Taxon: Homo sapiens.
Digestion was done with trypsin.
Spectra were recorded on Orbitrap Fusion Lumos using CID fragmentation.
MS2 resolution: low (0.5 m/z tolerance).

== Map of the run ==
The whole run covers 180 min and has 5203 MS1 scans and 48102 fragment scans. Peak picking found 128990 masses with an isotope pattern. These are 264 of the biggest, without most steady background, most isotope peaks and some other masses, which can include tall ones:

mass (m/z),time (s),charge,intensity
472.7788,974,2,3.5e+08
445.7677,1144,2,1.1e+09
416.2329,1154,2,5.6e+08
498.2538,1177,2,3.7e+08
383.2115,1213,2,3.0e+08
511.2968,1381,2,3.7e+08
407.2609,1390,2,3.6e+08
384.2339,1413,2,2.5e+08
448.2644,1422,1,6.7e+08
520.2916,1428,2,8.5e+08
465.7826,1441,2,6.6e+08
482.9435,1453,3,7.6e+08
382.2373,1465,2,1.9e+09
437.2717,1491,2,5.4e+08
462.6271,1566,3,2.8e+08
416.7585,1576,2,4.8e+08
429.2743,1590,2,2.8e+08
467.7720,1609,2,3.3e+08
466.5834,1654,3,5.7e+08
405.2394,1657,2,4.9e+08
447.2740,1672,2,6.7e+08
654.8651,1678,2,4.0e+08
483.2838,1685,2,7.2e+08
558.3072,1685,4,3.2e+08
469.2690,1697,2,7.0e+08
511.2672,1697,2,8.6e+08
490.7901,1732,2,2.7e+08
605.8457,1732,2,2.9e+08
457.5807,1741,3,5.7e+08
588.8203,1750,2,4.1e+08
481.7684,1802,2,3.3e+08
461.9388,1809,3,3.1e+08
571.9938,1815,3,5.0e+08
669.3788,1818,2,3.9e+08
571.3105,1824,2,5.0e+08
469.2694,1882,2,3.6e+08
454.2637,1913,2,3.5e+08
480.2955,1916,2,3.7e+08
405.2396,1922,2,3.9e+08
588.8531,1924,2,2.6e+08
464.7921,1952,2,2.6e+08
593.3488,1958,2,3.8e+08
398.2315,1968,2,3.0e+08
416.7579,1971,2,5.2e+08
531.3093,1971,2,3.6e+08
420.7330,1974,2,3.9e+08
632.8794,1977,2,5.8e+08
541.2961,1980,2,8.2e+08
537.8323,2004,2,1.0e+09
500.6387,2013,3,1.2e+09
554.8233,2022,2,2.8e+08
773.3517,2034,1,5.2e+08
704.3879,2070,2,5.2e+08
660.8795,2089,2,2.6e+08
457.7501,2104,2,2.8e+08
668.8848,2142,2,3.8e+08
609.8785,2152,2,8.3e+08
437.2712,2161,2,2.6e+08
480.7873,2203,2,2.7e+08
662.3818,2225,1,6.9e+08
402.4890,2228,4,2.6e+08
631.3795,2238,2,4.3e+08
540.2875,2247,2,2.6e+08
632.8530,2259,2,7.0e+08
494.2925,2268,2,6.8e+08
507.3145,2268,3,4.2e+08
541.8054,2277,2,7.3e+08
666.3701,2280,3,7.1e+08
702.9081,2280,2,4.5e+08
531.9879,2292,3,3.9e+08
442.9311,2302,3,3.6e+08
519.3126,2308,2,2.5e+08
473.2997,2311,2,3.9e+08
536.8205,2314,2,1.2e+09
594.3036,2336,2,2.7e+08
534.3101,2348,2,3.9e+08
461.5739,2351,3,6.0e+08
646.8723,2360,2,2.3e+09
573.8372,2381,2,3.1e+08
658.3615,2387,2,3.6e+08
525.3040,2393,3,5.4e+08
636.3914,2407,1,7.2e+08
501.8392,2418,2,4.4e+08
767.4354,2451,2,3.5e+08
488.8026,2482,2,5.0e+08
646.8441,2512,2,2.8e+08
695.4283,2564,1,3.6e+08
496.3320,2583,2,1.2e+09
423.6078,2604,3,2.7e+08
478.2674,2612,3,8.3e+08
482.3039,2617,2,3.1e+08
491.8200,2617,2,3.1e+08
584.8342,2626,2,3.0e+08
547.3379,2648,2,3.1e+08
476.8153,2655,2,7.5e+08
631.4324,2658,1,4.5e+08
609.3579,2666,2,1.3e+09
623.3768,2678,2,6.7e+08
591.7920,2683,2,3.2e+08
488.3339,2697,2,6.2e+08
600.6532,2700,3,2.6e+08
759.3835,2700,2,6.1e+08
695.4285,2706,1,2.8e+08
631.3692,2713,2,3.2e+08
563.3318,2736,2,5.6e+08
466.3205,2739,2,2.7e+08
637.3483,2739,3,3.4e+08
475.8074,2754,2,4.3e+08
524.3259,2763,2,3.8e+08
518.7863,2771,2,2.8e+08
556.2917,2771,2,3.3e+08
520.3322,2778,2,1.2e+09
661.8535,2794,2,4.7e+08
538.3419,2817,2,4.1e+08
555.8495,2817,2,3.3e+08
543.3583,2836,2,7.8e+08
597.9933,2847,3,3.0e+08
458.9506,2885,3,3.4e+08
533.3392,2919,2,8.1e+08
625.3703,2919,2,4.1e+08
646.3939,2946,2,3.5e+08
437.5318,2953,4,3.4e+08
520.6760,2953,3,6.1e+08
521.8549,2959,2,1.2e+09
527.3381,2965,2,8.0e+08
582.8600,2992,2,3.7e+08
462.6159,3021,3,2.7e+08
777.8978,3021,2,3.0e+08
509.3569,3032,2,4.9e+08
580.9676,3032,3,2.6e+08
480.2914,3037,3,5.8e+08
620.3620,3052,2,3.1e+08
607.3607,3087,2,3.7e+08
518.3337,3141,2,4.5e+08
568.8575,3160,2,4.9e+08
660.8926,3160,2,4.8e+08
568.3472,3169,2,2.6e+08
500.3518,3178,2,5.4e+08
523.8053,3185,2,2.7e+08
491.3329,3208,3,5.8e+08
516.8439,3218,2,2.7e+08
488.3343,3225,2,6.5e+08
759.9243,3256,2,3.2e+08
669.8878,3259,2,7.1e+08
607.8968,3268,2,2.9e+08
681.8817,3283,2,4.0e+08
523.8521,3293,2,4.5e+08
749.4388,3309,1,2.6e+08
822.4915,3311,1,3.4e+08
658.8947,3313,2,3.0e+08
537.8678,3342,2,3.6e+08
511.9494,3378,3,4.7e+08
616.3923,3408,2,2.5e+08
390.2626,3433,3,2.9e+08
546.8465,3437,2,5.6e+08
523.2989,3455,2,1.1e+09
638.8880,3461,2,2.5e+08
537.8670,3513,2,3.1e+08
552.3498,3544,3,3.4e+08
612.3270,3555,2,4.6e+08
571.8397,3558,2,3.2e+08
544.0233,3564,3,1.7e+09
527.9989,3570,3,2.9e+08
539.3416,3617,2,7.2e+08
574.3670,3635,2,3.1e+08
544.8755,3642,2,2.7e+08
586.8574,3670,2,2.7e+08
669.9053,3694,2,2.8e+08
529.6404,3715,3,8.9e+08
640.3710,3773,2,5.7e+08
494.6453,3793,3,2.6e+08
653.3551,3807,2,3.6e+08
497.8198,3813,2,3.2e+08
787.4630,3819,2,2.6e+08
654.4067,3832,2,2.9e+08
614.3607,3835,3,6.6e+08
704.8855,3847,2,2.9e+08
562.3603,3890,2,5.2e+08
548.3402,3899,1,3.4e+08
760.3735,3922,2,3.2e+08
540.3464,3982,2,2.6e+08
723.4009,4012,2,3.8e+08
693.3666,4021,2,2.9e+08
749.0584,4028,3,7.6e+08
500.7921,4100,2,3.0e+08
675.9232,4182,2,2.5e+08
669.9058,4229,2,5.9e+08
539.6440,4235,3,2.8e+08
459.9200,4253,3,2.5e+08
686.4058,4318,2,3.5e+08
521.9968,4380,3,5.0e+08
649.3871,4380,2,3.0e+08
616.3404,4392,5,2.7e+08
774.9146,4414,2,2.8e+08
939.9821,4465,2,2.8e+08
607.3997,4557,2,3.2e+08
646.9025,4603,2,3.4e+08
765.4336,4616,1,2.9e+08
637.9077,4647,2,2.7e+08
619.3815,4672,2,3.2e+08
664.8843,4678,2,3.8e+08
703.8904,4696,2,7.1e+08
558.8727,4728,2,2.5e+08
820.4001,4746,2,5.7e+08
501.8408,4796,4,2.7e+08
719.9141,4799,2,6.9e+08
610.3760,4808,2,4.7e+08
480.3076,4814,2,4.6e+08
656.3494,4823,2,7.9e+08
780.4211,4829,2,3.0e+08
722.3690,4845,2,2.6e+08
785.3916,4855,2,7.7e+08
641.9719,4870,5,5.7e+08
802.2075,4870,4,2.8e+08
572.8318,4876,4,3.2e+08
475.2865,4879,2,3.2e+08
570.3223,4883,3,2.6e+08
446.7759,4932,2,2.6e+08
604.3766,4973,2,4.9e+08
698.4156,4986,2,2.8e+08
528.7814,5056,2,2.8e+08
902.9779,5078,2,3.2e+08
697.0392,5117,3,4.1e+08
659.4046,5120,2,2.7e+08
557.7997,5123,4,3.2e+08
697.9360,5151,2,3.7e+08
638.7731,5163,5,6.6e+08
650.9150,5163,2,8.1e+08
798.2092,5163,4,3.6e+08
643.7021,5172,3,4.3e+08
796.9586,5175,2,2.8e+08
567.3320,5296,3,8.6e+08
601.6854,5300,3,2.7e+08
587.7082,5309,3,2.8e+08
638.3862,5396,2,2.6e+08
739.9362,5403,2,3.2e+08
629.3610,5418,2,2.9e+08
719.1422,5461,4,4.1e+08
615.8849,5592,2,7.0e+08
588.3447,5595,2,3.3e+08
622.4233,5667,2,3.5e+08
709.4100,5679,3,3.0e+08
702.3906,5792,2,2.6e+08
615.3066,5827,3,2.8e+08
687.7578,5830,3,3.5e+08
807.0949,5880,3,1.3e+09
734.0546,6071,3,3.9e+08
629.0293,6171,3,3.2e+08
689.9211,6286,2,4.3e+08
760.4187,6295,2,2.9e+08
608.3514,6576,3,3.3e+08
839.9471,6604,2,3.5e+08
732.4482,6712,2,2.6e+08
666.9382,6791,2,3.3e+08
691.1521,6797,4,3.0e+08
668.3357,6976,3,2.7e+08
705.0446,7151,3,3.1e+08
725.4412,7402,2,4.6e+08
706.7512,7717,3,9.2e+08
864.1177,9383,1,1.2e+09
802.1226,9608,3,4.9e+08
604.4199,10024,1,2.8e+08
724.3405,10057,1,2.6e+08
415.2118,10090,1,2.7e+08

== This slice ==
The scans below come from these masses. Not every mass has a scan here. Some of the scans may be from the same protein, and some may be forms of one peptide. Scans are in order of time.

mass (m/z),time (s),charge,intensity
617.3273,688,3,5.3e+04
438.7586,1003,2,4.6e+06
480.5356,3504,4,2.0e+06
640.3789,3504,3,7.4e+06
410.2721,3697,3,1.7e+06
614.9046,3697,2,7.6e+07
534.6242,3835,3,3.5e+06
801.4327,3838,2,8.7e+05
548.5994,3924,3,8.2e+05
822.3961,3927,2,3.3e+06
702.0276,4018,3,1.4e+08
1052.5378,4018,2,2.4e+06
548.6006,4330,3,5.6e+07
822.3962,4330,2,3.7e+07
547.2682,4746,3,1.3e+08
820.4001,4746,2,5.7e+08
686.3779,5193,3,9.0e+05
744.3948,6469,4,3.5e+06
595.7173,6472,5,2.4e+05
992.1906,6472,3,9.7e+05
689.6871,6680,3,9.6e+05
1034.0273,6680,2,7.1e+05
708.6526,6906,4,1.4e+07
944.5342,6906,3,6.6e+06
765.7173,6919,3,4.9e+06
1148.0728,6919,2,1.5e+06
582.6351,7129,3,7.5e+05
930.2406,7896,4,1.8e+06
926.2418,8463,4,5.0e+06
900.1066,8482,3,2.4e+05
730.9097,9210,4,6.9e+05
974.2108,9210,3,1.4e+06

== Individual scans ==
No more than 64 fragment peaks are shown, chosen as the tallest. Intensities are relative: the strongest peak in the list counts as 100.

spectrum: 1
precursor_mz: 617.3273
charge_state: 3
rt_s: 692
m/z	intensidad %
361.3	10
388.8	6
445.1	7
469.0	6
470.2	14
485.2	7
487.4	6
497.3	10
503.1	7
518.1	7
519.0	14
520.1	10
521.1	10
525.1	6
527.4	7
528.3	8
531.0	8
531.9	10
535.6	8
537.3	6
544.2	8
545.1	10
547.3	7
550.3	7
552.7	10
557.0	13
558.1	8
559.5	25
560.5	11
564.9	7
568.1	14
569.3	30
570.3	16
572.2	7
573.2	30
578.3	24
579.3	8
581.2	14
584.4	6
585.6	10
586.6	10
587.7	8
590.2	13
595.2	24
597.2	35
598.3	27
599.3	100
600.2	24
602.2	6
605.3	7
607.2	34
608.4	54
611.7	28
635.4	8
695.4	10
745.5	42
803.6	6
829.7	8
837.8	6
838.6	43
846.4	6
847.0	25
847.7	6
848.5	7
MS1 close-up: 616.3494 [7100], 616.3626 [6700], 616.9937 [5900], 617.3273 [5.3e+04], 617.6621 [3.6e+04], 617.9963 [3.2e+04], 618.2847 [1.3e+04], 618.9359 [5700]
Best hit: [TMT6plex]-VGHGDK[TMT6plex]NHADADR
Conf.: 85%
From: Phosphatidylinositol-3,5-bisphosphate 3-phosphatase MTMR2 (MTMR2, Q13614)
Ion assignments: 361.3 y3 | 547.3 y5 | 578.3 y8 2+ | 695.4 b5 | 745.5 b10 2+ | 838.6 b12 2+

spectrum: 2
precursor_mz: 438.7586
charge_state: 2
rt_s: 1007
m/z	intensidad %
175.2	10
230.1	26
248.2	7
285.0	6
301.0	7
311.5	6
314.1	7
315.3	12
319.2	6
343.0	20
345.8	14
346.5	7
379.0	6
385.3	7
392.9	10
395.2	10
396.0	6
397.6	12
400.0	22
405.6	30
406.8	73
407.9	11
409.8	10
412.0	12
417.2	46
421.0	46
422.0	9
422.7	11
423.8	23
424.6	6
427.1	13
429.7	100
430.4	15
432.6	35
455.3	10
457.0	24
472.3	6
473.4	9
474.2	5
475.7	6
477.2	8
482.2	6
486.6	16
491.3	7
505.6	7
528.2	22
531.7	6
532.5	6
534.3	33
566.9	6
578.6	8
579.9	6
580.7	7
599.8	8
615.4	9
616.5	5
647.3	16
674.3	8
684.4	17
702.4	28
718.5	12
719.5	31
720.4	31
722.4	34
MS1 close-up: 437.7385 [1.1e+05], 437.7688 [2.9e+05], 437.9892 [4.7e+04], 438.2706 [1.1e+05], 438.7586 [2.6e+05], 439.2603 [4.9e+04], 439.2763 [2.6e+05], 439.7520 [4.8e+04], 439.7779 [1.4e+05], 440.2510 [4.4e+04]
Best hit: [TMT6plex]-IGGASSR
Conf.: 70%
From: Phosphatidylinositol-3,5-bisphosphate 3-phosphatase MTMR2 (MTMR2, Q13614), if the peptide is right
Ion assignments: 175.2 y1 | 477.2 y5 | 534.3 y6 | 343.0 b1 | 400.0 b2 | 457.0 b3 | 528.2 b4 | 702.4 b6 | 684.4 b6-H2O | 315.3 a1 | 429.7 p-H2O 2+

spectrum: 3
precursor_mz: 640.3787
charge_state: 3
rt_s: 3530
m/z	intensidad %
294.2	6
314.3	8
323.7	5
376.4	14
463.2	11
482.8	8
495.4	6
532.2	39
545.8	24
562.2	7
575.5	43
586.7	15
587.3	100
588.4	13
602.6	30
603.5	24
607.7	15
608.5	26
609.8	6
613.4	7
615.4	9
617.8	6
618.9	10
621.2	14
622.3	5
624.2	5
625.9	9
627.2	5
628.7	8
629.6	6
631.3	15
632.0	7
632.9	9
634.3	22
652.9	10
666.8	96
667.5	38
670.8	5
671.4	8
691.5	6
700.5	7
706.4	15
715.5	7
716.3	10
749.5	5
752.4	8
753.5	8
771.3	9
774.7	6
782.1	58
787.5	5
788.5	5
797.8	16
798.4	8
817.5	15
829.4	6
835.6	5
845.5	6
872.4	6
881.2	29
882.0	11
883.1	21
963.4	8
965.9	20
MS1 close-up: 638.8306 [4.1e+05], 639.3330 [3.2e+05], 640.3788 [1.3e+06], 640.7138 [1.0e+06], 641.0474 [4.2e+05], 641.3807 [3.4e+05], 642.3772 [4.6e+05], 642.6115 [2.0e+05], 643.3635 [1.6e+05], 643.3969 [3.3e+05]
Best hit: [TMT6plex]-SK[TMT6plex]PSMTLEPNK[TMT6plex]
Conf.: 99%
From: CD276 antigen (CD276, Q5ZPR3)
Ion assignments: 376.4 y1 | 587.3 y3 | 294.2 y3 2+ | 716.3 y4 | 829.4 y5 | 495.4 b5 2+ | 545.8 b6 2+ | 602.6 b7 2+ | 666.8 b8 2+ | 715.5 b9 2+ | 706.4 b9-H2O 2+ | 588.4 y3 isotope

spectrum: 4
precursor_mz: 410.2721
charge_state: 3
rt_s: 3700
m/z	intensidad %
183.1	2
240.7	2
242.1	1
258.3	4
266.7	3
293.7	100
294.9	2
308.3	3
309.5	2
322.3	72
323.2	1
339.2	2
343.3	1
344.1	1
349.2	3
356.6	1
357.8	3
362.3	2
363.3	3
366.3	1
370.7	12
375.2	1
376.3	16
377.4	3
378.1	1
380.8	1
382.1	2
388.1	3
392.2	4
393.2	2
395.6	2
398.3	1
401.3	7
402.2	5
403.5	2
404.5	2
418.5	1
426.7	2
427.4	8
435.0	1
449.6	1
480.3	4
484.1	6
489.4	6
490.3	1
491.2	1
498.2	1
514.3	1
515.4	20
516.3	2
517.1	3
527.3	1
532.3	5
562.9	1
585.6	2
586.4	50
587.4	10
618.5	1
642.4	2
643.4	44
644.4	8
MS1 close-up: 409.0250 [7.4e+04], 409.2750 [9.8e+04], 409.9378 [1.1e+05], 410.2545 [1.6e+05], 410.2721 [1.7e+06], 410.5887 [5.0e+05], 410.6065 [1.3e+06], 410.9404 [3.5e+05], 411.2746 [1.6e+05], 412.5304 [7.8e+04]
Best hit: [TMT6plex]-TALQPLK[TMT6plex]
Conf.: 99%
From: CD276 antigen (CD276, Q5ZPR3)
Ion assignments: 376.3 y1 | 489.4 y2 | 586.4 y3 | 293.7 y3 2+ | 357.8 y4 2+ | 515.4 b3 | 643.4 b4 | 322.3 b4 2+ | 370.7 b5 2+ | 427.4 b6 2+ | 377.4 y1 isotope | 490.3 y2 isotope | 516.3 b3 isotope | 587.4 y3 isotope | 644.4 b4 isotope

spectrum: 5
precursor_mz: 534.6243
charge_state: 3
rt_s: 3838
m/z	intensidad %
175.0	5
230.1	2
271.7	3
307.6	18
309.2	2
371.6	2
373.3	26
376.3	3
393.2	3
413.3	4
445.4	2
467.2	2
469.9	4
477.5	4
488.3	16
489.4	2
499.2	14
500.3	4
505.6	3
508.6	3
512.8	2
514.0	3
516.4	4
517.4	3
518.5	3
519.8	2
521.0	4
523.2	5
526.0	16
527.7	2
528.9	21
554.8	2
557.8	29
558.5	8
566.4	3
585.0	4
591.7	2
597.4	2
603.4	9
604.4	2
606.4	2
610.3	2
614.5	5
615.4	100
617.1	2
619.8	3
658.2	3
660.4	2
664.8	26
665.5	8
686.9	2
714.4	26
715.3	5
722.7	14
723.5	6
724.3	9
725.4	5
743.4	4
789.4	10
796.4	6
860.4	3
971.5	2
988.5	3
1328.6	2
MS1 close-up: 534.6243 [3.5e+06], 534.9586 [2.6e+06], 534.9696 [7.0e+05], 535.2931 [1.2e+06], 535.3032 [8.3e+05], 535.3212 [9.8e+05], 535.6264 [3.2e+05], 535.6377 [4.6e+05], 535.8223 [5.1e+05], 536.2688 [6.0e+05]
Best hit: [TMT6plex]-IRDQAWDDVVR
Conf.: 99%
From: U3 small nucleolar ribonucleoprotein protein MPP10 (MPHOSPH10, O00566)
Ion assignments: 175.0 y1 | 373.3 y3 | 488.3 y4 | 603.4 y5 | 789.4 y6 | 860.4 y7 | 988.5 y8 | 614.5 b3 | 307.6 b3 2+ | 557.8 b7 2+ | 615.4 b8 2+ | 1328.6 b9 | 664.8 b9 2+ | 971.5 y8-NH3 | 597.4 b3-NH3 | 724.3 b4-H2O | 714.4 b10 2+ or a4 | 528.9 p-H2O 3+ | 489.4 y4 isotope | 604.4 y5 isotope

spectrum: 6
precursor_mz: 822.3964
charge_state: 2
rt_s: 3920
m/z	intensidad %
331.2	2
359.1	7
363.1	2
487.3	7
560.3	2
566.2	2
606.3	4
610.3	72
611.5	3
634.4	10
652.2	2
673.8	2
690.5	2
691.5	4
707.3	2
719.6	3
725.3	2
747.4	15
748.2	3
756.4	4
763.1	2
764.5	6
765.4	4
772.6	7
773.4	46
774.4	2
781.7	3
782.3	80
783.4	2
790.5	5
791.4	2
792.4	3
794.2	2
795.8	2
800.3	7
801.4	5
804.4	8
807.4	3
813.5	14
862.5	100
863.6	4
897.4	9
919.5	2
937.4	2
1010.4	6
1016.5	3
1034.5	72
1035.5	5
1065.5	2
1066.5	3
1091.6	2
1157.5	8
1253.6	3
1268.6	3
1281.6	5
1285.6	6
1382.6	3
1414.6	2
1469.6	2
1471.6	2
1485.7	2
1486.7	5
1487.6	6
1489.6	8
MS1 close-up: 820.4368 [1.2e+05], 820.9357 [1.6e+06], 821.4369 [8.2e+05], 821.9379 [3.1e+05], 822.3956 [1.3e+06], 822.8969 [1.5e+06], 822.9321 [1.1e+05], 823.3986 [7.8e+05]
Best hit: [TMT6plex]-EQFLDGDGW[Trp->Kynurenin]TSR
Conf.: 90%
From: Calreticulin (CALR, P27797)
Ion assignments: 610.3 y5 | 725.3 y6 | 782.3 y7 | 897.4 y8 | 1010.4 y9 | 1157.5 y10 | 1285.6 y11 | 359.1 b1 | 487.3 b2 | 634.4 b3 | 747.4 b4 | 862.5 b5 | 919.5 b6 | 1034.5 b7 | 1091.6 b8 | 1281.6 b9 | 1382.6 b10 | 1469.6 b11 | 707.3 y6-H2O | 1268.6 y11-NH3 | 1016.5 b7-H2O | 606.3 a3 | 1253.6 a9 | 813.5 p-H2O 2+ | 611.5 y5 isotope | 748.2 b4 isotope | 783.4 y7 isotope | 863.6 b5 isotope | 1035.5 b7 isotope

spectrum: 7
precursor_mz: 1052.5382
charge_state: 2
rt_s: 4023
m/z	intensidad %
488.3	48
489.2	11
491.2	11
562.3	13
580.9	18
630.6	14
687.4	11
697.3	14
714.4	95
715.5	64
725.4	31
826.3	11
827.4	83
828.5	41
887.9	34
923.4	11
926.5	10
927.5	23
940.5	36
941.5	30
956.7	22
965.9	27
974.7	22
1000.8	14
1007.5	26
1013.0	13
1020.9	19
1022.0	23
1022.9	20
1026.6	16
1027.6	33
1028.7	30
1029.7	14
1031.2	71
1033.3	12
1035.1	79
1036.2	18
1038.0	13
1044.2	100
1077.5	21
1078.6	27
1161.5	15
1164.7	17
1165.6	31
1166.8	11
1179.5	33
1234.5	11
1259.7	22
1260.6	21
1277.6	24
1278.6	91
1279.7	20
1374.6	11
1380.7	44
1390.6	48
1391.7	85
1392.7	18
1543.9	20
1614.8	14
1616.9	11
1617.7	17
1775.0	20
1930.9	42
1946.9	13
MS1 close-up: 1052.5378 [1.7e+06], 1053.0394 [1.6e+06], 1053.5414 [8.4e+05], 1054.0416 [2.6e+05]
Best hit: [TMT6plex]-TC[Carbamidomethyl]AYTNHTVLPEALER
Conf.: 99%
From: Glycogen phosphorylase, brain form (PYGB, P11216) (or a close relative)
Ion assignments: 488.3 y4 | 714.4 y6 | 827.4 y7 | 926.5 y8 | 1027.6 y9 | 1164.7 y10 | 1278.6 y11 | 887.9 y15 2+ | 491.2 b2 | 562.3 b3 | 725.4 b4 | 826.3 b5 | 940.5 b6 | 1077.5 b7 | 1277.6 b9 | 1390.6 b10 | 1616.9 b12 | 923.4 b6-NH3 | 1161.5 b8-NH3 | 1259.7 b9-H2O | 697.3 a4 or y6-NH3 | 489.2 y4 isotope | 828.5 y7 isotope | 1279.7 y11 isotope

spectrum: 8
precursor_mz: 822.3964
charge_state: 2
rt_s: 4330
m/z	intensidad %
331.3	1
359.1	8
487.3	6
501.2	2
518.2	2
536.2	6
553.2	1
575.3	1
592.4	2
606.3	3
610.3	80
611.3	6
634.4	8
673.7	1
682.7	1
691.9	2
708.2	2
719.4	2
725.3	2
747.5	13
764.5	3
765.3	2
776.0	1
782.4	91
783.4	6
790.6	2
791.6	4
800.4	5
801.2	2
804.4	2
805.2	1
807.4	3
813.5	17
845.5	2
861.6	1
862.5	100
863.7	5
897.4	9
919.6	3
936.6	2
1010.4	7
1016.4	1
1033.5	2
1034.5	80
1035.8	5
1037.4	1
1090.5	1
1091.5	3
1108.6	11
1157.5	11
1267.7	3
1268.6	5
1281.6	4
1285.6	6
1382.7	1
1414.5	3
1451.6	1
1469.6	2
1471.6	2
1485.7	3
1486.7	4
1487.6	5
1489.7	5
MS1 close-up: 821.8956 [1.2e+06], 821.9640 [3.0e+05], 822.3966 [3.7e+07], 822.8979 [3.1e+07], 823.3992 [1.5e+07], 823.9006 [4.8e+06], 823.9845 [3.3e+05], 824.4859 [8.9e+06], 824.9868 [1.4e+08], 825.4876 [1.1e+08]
Same precursor as scan 6, but 7 min later. The peaks in common include scan 6's b11, y5, y6, y7, y8, y9, y10 and y11.
Best hit: [TMT6plex]-EQFLDGDGW[Trp->Kynurenin]TSR
Conf.: 90%
From: Calreticulin (CALR, P27797)
Ion assignments: 610.3 y5 | 725.3 y6 | 782.4 y7 | 897.4 y8 | 1010.4 y9 | 1157.5 y10 | 1285.6 y11 | 359.1 b1 | 487.3 b2 | 634.4 b3 | 747.5 b4 | 862.5 b5 | 919.6 b6 | 1034.5 b7 | 1091.5 b8 | 1281.6 b9 | 1382.7 b10 | 1469.6 b11 | 536.2 y4-NH3 | 764.5 y7-H2O | 1267.7 y11-H2O | 1268.6 y11-NH3 | 331.3 a1 | 606.3 a3 | 719.4 a4 | 813.5 p-H2O 2+ | 611.3 y5 isotope | 783.4 y7 isotope | 863.7 b5 isotope

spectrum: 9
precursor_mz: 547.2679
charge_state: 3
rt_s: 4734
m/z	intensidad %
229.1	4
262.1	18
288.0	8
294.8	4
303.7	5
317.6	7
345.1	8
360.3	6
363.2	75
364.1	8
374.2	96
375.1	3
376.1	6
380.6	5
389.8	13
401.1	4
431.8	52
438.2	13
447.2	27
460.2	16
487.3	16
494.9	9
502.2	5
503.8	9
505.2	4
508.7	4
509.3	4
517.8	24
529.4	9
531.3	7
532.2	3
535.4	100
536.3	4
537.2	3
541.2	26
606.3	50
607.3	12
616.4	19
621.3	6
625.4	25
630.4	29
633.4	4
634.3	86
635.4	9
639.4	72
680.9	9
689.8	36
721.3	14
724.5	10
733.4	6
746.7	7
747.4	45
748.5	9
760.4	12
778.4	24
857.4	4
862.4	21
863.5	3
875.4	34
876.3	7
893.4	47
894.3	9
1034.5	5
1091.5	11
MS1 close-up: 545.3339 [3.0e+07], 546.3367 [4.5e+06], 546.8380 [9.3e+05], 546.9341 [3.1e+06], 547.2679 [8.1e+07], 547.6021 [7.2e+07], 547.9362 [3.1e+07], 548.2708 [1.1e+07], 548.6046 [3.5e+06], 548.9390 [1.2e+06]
Compared with scan 6, the neutral mass is about 4.00 Da lighter. Recurring here: that scan's b2, b3, b4, b5, b7 and b8. Moved by the same mass: scan 6's y5 to 606.3, y6 to 721.3, y7 to 778.4, y8 to 893.4.
Best hit: [TMT6plex]-EQFLDGDGWTSR
Conf.: 99%
From: Calreticulin (CALR, P27797)
Ion assignments: 262.1 y2 | 363.2 y3 | 606.3 y5 | 303.7 y5 2+ | 721.3 y6 | 778.4 y7 | 389.8 y7 2+ | 893.4 y8 | 447.2 y8 2+ | 503.8 y9 2+ | 487.3 b2 | 634.3 b3 | 747.4 b4 | 374.2 b4 2+ | 862.4 b5 | 431.8 b5 2+ | 460.2 b6 2+ | 1034.5 b7 | 517.8 b7 2+ | 1091.5 b8 | 639.4 b9 2+ | 689.8 b10 2+ | 733.4 b11 2+ | 345.1 y3-H2O | 531.3 y4-H2O | 760.4 y7-H2O | 438.2 y8-H2O 2+ | 494.9 y9-H2O 2+ | 616.4 b3-H2O | 630.4 b9-H2O 2+ | 680.9 b10-H2O 2+ | 724.5 b11-H2O 2+ | 541.2 p-H2O 3+ | 364.1 y3 isotope | 607.3 y5 isotope | 635.4 b3 isotope | 748.5 b4 isotope | 863.5 b5 isotope | 894.3 y8 isotope

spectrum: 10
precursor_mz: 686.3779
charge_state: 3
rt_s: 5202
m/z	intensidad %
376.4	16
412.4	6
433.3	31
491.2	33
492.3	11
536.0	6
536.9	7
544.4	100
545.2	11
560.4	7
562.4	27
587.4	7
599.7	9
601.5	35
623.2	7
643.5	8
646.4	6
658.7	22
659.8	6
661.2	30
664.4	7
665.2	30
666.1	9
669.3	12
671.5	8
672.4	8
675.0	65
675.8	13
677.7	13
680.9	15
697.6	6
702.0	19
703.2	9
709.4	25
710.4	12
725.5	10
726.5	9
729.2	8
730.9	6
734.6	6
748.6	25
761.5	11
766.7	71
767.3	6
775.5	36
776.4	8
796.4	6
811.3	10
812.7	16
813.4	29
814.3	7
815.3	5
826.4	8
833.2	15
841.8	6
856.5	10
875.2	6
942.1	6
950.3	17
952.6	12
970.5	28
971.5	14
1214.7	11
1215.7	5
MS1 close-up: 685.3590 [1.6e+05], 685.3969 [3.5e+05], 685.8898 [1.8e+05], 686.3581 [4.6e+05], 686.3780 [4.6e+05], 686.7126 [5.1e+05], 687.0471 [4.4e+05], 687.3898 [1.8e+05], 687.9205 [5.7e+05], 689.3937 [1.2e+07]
Best hit: [TMT6plex]-RVLYPNDNFFEGK[TMT6plex]
Conf.: 99%
From: Glycogen phosphorylase, brain form (PYGB, P11216) (or a close relative)
Ion assignments: 376.4 y1 | 433.3 y2 | 562.4 y3 | 709.4 y4 | 856.5 y5 | 970.5 y6 | 761.5 b4 | 544.4 b7 2+ | 601.5 b8 2+ | 675.0 b9 2+ | 748.6 b10 2+ | 710.4 y4 isotope | 971.5 y6 isotope

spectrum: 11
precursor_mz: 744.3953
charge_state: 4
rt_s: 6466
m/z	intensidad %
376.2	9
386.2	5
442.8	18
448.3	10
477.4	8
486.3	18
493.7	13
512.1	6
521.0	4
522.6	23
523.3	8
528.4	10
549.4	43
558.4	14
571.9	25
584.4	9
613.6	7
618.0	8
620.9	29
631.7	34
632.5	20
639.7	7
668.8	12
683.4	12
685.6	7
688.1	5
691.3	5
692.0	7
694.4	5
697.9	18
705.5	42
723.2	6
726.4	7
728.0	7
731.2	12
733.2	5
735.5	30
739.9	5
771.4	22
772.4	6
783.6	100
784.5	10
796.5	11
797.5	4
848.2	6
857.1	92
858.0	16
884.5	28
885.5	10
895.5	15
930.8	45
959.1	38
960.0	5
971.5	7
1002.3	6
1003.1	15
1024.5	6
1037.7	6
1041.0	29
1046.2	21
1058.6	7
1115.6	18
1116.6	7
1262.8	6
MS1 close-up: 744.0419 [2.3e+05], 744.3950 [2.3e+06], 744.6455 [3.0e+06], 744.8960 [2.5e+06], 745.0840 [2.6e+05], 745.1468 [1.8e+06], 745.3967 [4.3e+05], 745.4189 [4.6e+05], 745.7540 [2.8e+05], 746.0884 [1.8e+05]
Best hit: [TMT6plex]-QAVDQISSGFFSPK[TMT6plex]EPDC[Carbamidomethyl]FK[TMT6plex]
Conf.: 99%
From: Glycogen phosphorylase, brain form (PYGB, P11216)
Ion assignments: 376.2 y1 | 523.3 y2 | 683.4 y3 | 895.5 y5 | 448.3 y5 2+ | 1024.5 y6 | 783.6 y9 2+ | 857.1 y10 2+ | 571.9 y10 3+ | 930.8 y11 2+ | 620.9 y11 3+ | 959.1 y12 2+ | 668.8 y13 3+ | 1046.2 y14 2+ | 697.9 y14 3+ | 735.5 y15 3+ | 528.4 b3 | 771.4 b5 | 884.5 b6 | 971.5 b7 | 1058.6 b8 | 1115.6 b9 | 1262.8 b10 | 631.7 b10 2+ | 705.5 b11 2+ | 1041.0 b15 2+ | 772.4 b5 isotope | 885.5 b6 isotope | 1116.6 b9 isotope

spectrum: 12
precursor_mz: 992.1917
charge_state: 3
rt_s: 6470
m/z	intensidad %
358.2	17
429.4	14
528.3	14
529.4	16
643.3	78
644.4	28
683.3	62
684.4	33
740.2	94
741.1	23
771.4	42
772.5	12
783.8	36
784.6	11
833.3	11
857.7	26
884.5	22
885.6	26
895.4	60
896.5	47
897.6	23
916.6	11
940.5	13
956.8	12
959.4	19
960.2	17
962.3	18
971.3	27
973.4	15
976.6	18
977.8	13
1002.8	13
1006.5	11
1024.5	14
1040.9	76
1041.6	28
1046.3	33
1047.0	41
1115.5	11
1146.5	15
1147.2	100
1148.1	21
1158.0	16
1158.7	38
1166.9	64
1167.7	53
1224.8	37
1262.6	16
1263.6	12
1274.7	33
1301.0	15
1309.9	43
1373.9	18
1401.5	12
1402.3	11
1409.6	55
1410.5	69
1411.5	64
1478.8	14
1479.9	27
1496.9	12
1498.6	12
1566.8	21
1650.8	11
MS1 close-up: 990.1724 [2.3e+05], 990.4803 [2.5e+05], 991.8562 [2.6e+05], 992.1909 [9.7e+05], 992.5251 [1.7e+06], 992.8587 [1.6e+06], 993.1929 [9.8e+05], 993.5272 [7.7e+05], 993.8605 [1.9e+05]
The same neutral mass as scan 11, at another charge and at about the same time. The peaks in common include scan 11's b9, b10, b15 2+, y3, y5, y6, y12 2+ and y14 2+.
Best hit: [TMT6plex]-QAVDQISSGFFSPK[TMT6plex]EPDC[Carbamidomethyl]FK[TMT6plex]
Conf.: 99%
From: Glycogen phosphorylase, brain form (PYGB, P11216)
Ion assignments: 683.3 y3 | 895.4 y5 | 1024.5 y6 | 1478.8 y8 | 959.4 y12 2+ | 1002.8 y13 2+ | 1046.3 y14 2+ | 1166.9 y16 2+ | 358.2 b1 | 429.4 b2 | 528.3 b3 | 643.3 b4 | 771.4 b5 | 884.5 b6 | 1115.5 b9 | 1262.6 b10 | 1409.6 b11 | 1040.9 b15 2+ | 1146.5 b17 2+ | 1006.5 y6-H2O | 740.2 y8 2+ or b12-H2O 2+ | 644.4 b4 isotope | 684.4 y3 isotope | 772.5 b5 isotope | 1263.6 b10 isotope

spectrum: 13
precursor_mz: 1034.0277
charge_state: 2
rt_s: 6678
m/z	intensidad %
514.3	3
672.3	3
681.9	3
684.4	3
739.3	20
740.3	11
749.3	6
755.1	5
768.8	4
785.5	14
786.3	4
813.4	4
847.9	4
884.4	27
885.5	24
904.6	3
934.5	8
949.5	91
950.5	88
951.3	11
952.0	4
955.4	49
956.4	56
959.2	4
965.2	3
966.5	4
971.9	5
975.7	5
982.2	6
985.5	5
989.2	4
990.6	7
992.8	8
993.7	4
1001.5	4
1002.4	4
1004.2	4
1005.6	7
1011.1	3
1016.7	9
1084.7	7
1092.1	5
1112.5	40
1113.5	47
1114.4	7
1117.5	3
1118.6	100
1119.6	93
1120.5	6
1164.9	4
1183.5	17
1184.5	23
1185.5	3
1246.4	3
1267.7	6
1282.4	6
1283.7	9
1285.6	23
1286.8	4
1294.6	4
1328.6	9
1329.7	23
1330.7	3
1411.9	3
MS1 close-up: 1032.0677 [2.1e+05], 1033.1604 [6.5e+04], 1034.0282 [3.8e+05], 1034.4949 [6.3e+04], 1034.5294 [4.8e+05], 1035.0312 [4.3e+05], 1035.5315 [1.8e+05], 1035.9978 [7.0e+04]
Best hit: [TMT6plex]-DTPELVAYPLPQASSSY
Conf.: 85%
From: Heterogeneous nuclear ribonucleoprotein L-like (HNRNPLL, Q8WVV9)
Ion assignments: 514.3 y5 | 739.3 y7 | 949.5 y9 | 1112.5 y10 | 1183.5 y11 | 672.3 b4 | 785.5 b5 | 884.4 b6 | 955.4 b7 | 1118.6 b8 | 1328.6 b10 | 740.3 y7 isotope | 786.3 b5 isotope

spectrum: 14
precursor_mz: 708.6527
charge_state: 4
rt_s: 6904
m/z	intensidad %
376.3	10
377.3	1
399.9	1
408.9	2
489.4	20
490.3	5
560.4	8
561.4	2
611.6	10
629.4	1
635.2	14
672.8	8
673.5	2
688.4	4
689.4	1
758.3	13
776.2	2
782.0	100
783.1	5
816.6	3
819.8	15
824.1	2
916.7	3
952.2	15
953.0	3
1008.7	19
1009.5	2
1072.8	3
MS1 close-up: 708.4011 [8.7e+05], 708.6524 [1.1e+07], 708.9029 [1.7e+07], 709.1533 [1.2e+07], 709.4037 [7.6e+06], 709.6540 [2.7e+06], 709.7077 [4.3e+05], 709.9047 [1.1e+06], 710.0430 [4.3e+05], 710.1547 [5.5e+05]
Best hit: [TMT6plex]-GLGVDSVDK[TMT6plex]DAMNAAIQQAIK[TMT6plex]
Conf.: 99%
From: Cytoplasmic 60S subunit biogenesis factor ZNF622 (ZNF622, Q969S3)
Ion assignments: 376.3 y1 | 489.4 y2 | 560.4 y3 | 688.4 y4 | 816.6 y5 | 916.7 b14 2+ | 952.2 b15 2+ | 1008.7 b16 2+ | 782.0 b19 3+ | 758.3 b6 or b11 2+ | 377.3 y1 isotope | 490.3 y2 isotope | 561.4 y3 isotope | 689.4 y4 isotope

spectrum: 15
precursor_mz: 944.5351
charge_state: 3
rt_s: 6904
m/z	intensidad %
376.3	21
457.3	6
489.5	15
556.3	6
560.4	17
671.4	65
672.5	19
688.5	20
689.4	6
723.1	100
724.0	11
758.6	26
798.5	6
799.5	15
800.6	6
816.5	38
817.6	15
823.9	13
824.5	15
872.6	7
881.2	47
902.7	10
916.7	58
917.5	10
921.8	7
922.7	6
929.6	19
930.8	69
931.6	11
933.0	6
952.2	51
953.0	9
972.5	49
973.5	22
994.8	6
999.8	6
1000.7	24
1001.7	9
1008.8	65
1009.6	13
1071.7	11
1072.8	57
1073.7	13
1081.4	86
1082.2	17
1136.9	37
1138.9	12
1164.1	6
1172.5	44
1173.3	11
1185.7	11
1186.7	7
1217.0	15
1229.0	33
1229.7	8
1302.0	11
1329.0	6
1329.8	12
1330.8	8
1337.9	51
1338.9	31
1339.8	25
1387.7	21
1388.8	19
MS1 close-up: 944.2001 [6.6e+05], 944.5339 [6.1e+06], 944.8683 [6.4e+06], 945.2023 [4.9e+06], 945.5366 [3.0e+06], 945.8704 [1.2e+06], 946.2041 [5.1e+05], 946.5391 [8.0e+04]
Same neutral mass as scan 14, in a different charge state and at about the same time. The peaks in common include scan 14's b14 2+, b15 2+, b16 2+, y1, y2, y3, y4 and y5.
Best hit: [TMT6plex]-GLGVDSVDK[TMT6plex]DAMNAAIQQAIK[TMT6plex]
Conf.: 99%
From: Cytoplasmic 60S subunit biogenesis factor ZNF622 (ZNF622, Q969S3)
Ion assignments: 376.3 y1 | 489.5 y2 | 560.4 y3 | 688.5 y4 | 816.5 y5 | 929.6 y6 | 1000.7 y7 | 1071.7 y8 | 1185.7 y9 | 1387.7 y11 | 930.8 y13 2+ | 1081.4 y16 2+ | 1138.9 y17 2+ | 1217.0 y19 2+ | 457.3 b3 | 556.3 b4 | 671.4 b5 | 972.5 b8 | 1329.8 b9 | 723.1 b10 2+ | 758.6 b11 2+ | 823.9 b12 2+ | 881.2 b13 2+ | 916.7 b14 2+ | 952.2 b15 2+ | 1008.8 b16 2+ | 1072.8 b17 2+ | 1136.9 b18 2+ | 1172.5 b19 2+ | 1229.0 b20 2+ | 798.5 y5-H2O | 799.5 y5-NH3 | 672.5 b5 isotope | 689.4 y4 isotope | 800.6 y5-NH3 isotope | 817.6 y5 isotope | 973.5 b8 isotope | 1001.7 y7 isotope | 1186.7 y9 isotope | 1330.8 b9 isotope | 1388.8 y11 isotope

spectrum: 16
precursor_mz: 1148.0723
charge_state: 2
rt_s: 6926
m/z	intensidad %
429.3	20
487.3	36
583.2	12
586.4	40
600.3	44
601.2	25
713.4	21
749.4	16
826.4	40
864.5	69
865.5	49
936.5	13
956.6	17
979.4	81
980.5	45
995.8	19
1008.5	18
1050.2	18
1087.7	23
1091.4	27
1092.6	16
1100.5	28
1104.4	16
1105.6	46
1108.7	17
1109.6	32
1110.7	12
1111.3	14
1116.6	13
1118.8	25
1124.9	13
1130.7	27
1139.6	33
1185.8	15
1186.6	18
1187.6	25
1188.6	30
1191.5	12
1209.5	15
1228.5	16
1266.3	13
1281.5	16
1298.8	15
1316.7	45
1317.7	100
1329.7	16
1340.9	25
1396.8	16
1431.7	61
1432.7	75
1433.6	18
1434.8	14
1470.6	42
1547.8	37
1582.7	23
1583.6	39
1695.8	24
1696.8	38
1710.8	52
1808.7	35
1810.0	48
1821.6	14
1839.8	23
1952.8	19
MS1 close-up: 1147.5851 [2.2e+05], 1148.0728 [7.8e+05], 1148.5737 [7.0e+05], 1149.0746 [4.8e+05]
Best hit: [TMT6plex]-NLEYDDETMELILPSGAR
Conf.: 99%
From: Cytoplasmic 60S subunit biogenesis factor ZNF622 (ZNF622, Q969S3)
Ion assignments: 487.3 y5 | 600.3 y6 | 713.4 y7 | 826.4 y8 | 1187.6 y11 | 1316.7 y12 | 1431.7 y13 | 586.4 b3 | 749.4 b4 | 864.5 b5 | 979.4 b6 | 1108.7 b7 | 1209.5 b8 | 1582.7 b11 | 1695.8 b12 | 1808.7 b13 | 583.2 y6-NH3 | 1091.4 b7-NH3 | 1191.5 b8-H2O | 429.3 a2 | 865.5 b5 isotope | 980.5 b6 isotope | 1092.6 b7-NH3 isotope

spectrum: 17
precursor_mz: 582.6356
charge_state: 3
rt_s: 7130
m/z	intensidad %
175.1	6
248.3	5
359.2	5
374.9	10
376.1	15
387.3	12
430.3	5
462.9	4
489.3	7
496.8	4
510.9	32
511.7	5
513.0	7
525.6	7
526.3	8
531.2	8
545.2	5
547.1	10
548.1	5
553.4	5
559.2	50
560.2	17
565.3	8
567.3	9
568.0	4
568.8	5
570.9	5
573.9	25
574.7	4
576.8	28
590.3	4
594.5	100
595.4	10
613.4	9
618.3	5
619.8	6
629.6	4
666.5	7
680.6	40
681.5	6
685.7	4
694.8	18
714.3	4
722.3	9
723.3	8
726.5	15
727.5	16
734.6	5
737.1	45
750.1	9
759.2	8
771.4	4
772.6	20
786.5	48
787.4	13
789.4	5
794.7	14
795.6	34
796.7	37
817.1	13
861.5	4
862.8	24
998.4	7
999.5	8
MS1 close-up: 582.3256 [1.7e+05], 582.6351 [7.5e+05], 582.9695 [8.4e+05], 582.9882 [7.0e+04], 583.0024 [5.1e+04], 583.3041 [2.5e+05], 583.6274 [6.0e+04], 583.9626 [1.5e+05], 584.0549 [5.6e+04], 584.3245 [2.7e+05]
Best hit: [TMT6plex]-EAEYFELPELVR + a sodium ion in place of a proton (+21.982 Da) (site open)
Conf.: 90%
From: BTB/POZ domain-containing protein KCTD12 (KCTD12, Q96CX2)
Ion assignments: 175.1 y1 | 387.3 y3 | 613.4 y5 | 726.5 y6 | 513.0 y8 2+ | 594.5 y9 2+ | 694.8 y11 2+ | 359.2 b1 | 559.2 b3 | 722.3 b4 | 510.9 b6 2+ | 567.3 b7 2+ | 680.6 b9 2+ | 737.1 b10 2+ | 786.5 b11 2+ | 531.2 a3 | 576.8 p-H2O 3+ | 560.2 b3 isotope

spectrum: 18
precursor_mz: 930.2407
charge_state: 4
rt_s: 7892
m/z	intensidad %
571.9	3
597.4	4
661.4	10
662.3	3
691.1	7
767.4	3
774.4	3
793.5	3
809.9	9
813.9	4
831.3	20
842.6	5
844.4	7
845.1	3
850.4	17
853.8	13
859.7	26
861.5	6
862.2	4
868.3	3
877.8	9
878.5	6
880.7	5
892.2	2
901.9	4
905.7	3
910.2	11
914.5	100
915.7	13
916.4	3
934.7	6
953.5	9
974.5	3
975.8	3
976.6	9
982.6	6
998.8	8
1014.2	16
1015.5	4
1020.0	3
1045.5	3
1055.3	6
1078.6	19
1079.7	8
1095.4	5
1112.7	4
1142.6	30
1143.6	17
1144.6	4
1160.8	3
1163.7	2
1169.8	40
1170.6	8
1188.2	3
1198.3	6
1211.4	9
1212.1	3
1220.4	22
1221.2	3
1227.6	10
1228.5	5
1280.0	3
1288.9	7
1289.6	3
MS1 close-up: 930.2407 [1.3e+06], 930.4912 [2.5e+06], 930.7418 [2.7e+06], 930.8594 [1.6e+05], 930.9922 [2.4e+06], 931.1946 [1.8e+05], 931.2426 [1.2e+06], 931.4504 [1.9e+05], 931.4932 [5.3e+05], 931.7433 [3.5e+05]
Best hit: [TMT6plex]-TC[Carbamidomethyl]FETFPDK[TMT6plex]VAIQLNDTHPALSIPELM[Oxidation]R
Conf.: 99%
From: Glycogen phosphorylase, brain form (PYGB, P11216)
Ion assignments: 661.4 y5 | 774.4 y6 | 861.5 y7 | 974.5 y8 | 1045.5 y9 | 1142.6 y10 | 831.3 y20 3+ | 767.4 b4 | 868.3 b5 | 1227.6 b8 | 998.8 b13 2+ | 1055.3 b14 2+ | 1169.8 b16 2+ | 1220.4 b17 2+ | 1288.9 b18 2+ | 859.7 b18 3+ | 953.5 b21 3+ | 850.4 b5-H2O | 1211.4 b17-H2O 2+ | 662.3 y5 isotope | 1143.6 y10 isotope | 1228.5 b8 isotope

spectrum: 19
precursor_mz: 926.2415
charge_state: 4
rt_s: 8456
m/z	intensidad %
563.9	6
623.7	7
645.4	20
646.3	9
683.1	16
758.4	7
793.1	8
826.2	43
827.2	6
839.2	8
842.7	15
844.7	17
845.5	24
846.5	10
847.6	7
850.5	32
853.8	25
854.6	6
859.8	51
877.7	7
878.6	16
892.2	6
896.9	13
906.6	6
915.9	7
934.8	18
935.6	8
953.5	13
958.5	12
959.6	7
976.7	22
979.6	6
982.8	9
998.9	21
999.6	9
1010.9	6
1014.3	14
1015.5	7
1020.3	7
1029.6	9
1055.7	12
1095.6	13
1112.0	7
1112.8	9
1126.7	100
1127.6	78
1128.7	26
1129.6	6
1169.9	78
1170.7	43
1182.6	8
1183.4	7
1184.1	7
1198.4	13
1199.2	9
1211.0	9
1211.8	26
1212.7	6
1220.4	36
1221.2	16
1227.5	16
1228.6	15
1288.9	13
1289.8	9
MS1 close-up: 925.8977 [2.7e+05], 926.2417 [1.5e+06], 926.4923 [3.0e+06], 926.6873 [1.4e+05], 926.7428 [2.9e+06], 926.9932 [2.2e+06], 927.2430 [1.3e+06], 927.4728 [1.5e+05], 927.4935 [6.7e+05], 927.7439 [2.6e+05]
Relative to scan 18, this peptide measures about 16.00 Da lighter. Shared peaks include that scan's b8, b13 2+, b16 2+, b17 2+, b18 2+, b18 3+ and b21 3+. Moved by the same mass: scan 18's y5 to 645.4, y6 to 758.4, y7 to 845.5, y8 to 958.5, y9 to 1029.6.
Best hit: [TMT6plex]-TC[Carbamidomethyl]FETFPDK[TMT6plex]VAIQLNDTHPALSIPELMR
Conf.: 99%
From: Glycogen phosphorylase, brain form (PYGB, P11216)
Ion assignments: 645.4 y5 | 758.4 y6 | 845.5 y7 | 958.5 y8 | 1029.6 y9 | 1126.7 y10 | 683.1 y12 2+ | 826.2 y20 3+ | 1227.5 b8 | 793.1 b9 2+ | 842.7 b10 2+ | 934.8 b12 2+ | 998.9 b13 2+ | 1169.9 b16 2+ | 1220.4 b17 2+ | 1288.9 b18 2+ | 859.8 b18 3+ | 953.5 b21 3+ | 850.5 b5-H2O | 646.3 y5 isotope | 846.5 y7 isotope | 959.6 y8 isotope | 1127.6 y10 isotope | 1228.6 b8 isotope

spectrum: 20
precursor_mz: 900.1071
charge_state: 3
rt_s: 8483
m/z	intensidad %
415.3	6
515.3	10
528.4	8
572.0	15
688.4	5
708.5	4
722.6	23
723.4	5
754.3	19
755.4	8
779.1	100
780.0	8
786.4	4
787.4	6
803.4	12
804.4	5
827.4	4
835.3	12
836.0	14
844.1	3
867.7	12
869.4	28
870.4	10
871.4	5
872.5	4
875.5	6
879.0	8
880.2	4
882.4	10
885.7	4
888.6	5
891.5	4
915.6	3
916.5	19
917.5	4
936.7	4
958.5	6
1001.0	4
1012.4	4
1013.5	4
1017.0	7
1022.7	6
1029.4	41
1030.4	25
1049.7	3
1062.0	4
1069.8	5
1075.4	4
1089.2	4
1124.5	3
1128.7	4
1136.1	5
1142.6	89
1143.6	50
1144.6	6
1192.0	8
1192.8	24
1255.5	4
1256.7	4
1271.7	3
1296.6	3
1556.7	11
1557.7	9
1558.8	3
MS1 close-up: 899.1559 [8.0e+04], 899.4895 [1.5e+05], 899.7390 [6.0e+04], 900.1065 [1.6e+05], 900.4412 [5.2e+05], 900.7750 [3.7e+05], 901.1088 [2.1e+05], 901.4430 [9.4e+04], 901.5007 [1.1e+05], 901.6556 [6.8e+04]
Best hit: [TMT6plex]-GIEEEEILPGFILC[Carbamidomethyl]DPNNLC[Carbamidomethyl]H
Conf.: 99%
From: Eukaryotic peptide chain release factor GTP-binding subunit ERF3A (GSPT1, P15170)
Ion assignments: 754.3 y6 | 869.4 y7 | 1029.4 y8 | 1255.5 y10 | 1556.7 y13 | 787.4 b5 | 916.5 b6 | 1296.6 b10 | 722.6 b11 2+ | 915.6 b14 2+ | 1192.0 b19 2+ | 1124.5 y9-H2O | 515.3 y8 2+ or b7 2+ | 572.0 y9 2+ or b8 2+ | 779.1 b12 2+ or y13 2+ | 835.3 y14 2+ or b13 2+ | 1142.6 b8 or y9 | 755.4 y6 isotope | 870.4 y7 isotope | 917.5 b6 isotope | 1030.4 y8 isotope | 1256.7 y10 isotope | 1557.7 y13 isotope

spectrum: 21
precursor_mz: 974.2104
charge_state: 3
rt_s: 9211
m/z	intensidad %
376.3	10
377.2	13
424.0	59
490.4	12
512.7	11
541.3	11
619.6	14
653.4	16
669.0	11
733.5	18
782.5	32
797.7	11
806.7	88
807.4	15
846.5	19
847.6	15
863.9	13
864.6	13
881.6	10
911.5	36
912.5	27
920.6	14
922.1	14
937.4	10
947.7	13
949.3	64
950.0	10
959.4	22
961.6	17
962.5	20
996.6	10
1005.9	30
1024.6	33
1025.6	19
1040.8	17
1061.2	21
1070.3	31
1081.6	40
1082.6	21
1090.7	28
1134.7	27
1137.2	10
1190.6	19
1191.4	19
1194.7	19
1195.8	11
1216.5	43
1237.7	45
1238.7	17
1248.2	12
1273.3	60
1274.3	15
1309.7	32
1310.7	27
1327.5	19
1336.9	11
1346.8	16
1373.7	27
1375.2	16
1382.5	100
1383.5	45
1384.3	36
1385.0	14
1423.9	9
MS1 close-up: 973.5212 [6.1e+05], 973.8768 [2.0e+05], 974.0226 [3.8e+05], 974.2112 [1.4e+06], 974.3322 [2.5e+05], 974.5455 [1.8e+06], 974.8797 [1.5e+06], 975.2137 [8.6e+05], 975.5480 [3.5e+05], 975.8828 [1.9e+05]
Best hit: [TMT6plex]-FLYEELGLDSTSVFEDLK[TMT6plex]K[TMT6plex]
Conf.: 99%
From: Prolyl endopeptidase-like (PREPL, Q4J6C6)
Ion assignments: 376.3 y1 | 733.5 y2 | 846.5 y3 | 424.0 y3 2+ | 961.6 y4 | 1090.7 y5 | 1237.7 y6 | 619.6 y6 2+ | 1336.9 y7 | 669.0 y7 2+ | 1423.9 y8 | 806.7 y10 2+ | 863.9 y11 2+ | 920.6 y12 2+ | 949.3 y13 2+ | 1005.9 y14 2+ | 1070.3 y15 2+ | 1134.7 y16 2+ | 1216.5 y17 2+ | 377.2 b1 | 490.4 b2 | 653.4 b3 | 782.5 b4 | 911.5 b5 | 1024.6 b6 | 1081.6 b7 | 1194.7 b8 | 1309.7 b9 | 1273.3 b18 2+ | 797.7 y10-H2O 2+ | 996.6 a6 or y14-H2O 2+ | 1025.6 b6 isotope | 1082.6 b7 isotope | 1195.8 b8 isotope | 1238.7 y6 isotope | 1310.7 b9 isotope

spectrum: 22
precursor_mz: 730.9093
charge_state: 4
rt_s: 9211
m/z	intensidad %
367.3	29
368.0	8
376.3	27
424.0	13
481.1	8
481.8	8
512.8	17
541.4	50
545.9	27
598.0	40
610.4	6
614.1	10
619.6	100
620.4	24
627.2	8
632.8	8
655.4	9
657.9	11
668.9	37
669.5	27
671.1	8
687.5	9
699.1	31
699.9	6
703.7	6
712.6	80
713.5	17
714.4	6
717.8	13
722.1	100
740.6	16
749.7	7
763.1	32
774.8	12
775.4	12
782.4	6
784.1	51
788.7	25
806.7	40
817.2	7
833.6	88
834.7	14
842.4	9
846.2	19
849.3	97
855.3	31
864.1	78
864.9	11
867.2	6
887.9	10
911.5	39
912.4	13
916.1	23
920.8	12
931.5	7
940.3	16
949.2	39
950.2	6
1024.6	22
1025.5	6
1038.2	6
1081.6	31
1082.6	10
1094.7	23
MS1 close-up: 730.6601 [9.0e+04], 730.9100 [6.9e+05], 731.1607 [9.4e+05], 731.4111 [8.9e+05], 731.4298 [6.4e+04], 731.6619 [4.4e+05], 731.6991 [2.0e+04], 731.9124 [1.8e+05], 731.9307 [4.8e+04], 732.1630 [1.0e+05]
The same neutral mass as scan 21, in a different charge state and at about the same time. Recurring here: scan 21's b7, y1, y3 2+, y6 2+, y10 2+, y11 2+, y12 2+ and y13 2+.
Best hit: [TMT6plex]-FLYEELGLDSTSVFEDLK[TMT6plex]K[TMT6plex]
Conf.: 99%
From: Prolyl endopeptidase-like (PREPL, Q4J6C6)
Ion assignments: 376.3 y1 | 367.3 y2 2+ | 424.0 y3 2+ | 545.9 y5 2+ | 619.6 y6 2+ | 712.6 y8 2+ | 763.1 y9 2+ | 806.7 y10 2+ | 864.1 y11 2+ | 920.8 y12 2+ | 949.2 y13 2+ | 782.4 b4 | 911.5 b5 | 1024.6 b6 | 1081.6 b7 | 655.4 b9 2+ | 699.1 b10 2+ | 749.7 b11 2+ | 842.4 b13 2+ | 916.1 b14 2+ | 1038.2 b16 2+ | 1094.7 b17 2+ | 740.6 b11-H2O 2+ | 784.1 b12-H2O 2+ | 833.6 b13-H2O 2+ | 912.4 b5 isotope | 1025.5 b6 isotope | 1082.6 b7 isotope

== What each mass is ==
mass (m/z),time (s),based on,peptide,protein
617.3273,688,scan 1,[TMT6plex]-VGHGDK[TMT6plex]NHADADR,MTMR2
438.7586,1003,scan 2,[TMT6plex]-IGGASSR (uncertain),"MTMR2, if the peptide is right"
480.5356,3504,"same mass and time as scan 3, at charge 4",[TMT6plex]-SK[TMT6plex]PSMTLEPNK[TMT6plex],CD276
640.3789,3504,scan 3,[TMT6plex]-SK[TMT6plex]PSMTLEPNK[TMT6plex],CD276
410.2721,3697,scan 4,[TMT6plex]-TALQPLK[TMT6plex],CD276
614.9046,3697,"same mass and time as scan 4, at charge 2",[TMT6plex]-TALQPLK[TMT6plex],CD276
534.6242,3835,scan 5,[TMT6plex]-IRDQAWDDVVR,MPHOSPH10
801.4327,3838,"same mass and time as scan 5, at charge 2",[TMT6plex]-IRDQAWDDVVR,MPHOSPH10
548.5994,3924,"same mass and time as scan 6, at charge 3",[TMT6plex]-EQFLDGDGW[Trp->Kynurenin]TSR,CALR
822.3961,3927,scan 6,[TMT6plex]-EQFLDGDGW[Trp->Kynurenin]TSR,CALR
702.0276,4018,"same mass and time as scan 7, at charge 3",[TMT6plex]-TC[Carbamidomethyl]AYTNHTVLPEALER,PYGB (or a close relative)
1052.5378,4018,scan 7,[TMT6plex]-TC[Carbamidomethyl]AYTNHTVLPEALER,PYGB (or a close relative)
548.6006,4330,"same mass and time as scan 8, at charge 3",[TMT6plex]-EQFLDGDGW[Trp->Kynurenin]TSR,CALR
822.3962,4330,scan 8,[TMT6plex]-EQFLDGDGW[Trp->Kynurenin]TSR,CALR
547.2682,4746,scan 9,[TMT6plex]-EQFLDGDGWTSR,CALR
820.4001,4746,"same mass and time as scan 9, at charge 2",[TMT6plex]-EQFLDGDGWTSR,CALR
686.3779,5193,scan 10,[TMT6plex]-RVLYPNDNFFEGK[TMT6plex],PYGB (or a close relative)
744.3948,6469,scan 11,[TMT6plex]-QAVDQISSGFFSPK[TMT6plex]EPDC[Carbamidomethyl]FK[TMT6plex],PYGB
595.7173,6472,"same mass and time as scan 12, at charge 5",[TMT6plex]-QAVDQISSGFFSPK[TMT6plex]EPDC[Carbamidomethyl]FK[TMT6plex],PYGB
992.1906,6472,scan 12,[TMT6plex]-QAVDQISSGFFSPK[TMT6plex]EPDC[Carbamidomethyl]FK[TMT6plex],PYGB
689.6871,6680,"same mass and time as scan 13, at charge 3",[TMT6plex]-DTPELVAYPLPQASSSY,HNRNPLL
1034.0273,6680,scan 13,[TMT6plex]-DTPELVAYPLPQASSSY,HNRNPLL
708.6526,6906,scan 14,[TMT6plex]-GLGVDSVDK[TMT6plex]DAMNAAIQQAIK[TMT6plex],ZNF622
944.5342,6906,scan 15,[TMT6plex]-GLGVDSVDK[TMT6plex]DAMNAAIQQAIK[TMT6plex],ZNF622
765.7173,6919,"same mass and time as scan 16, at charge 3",[TMT6plex]-NLEYDDETMELILPSGAR,ZNF622
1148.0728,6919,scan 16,[TMT6plex]-NLEYDDETMELILPSGAR,ZNF622
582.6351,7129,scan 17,"[TMT6plex]-EAEYFELPELVR plus a sodium ion in place of a proton (+21.982 Da), site not determined",KCTD12
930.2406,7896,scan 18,[TMT6plex]-TC[Carbamidomethyl]FETFPDK[TMT6plex]VAIQLNDTHPALSIPELM[Oxidation]R,PYGB
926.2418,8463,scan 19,[TMT6plex]-TC[Carbamidomethyl]FETFPDK[TMT6plex]VAIQLNDTHPALSIPELMR,PYGB
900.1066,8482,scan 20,[TMT6plex]-GIEEEEILPGFILC[Carbamidomethyl]DPNNLC[Carbamidomethyl]H,GSPT1
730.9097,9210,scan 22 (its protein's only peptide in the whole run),[TMT6plex]-FLYEELGLDSTSVFEDLK[TMT6plex]K[TMT6plex],PREPL (rests on one peptide)
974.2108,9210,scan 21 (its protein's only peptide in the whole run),[TMT6plex]-FLYEELGLDSTSVFEDLK[TMT6plex]K[TMT6plex],PREPL (rests on one peptide)

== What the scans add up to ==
- Scans 3 and 4: 2 peptides of CD276 antigen (CD276, Q5ZPR3). These scans cover residues 143-153 and 515-521 of its 534 residues.
- Scans 7, 10, 11, 12, 18 and 19: 4 peptides of Glycogen phosphorylase, brain form (PYGB, P11216). These scans cover residues 278-290, 325-352, 372-387 and 741-760 of its 843 residues. 2 of the peptides could also come from a close relative.
- Scans 14, 15 and 16: 2 peptides of Cytoplasmic 60S subunit biogenesis factor ZNF622 (ZNF622, Q969S3). These scans cover residues 117-137 and 373-390 of its 477 residues.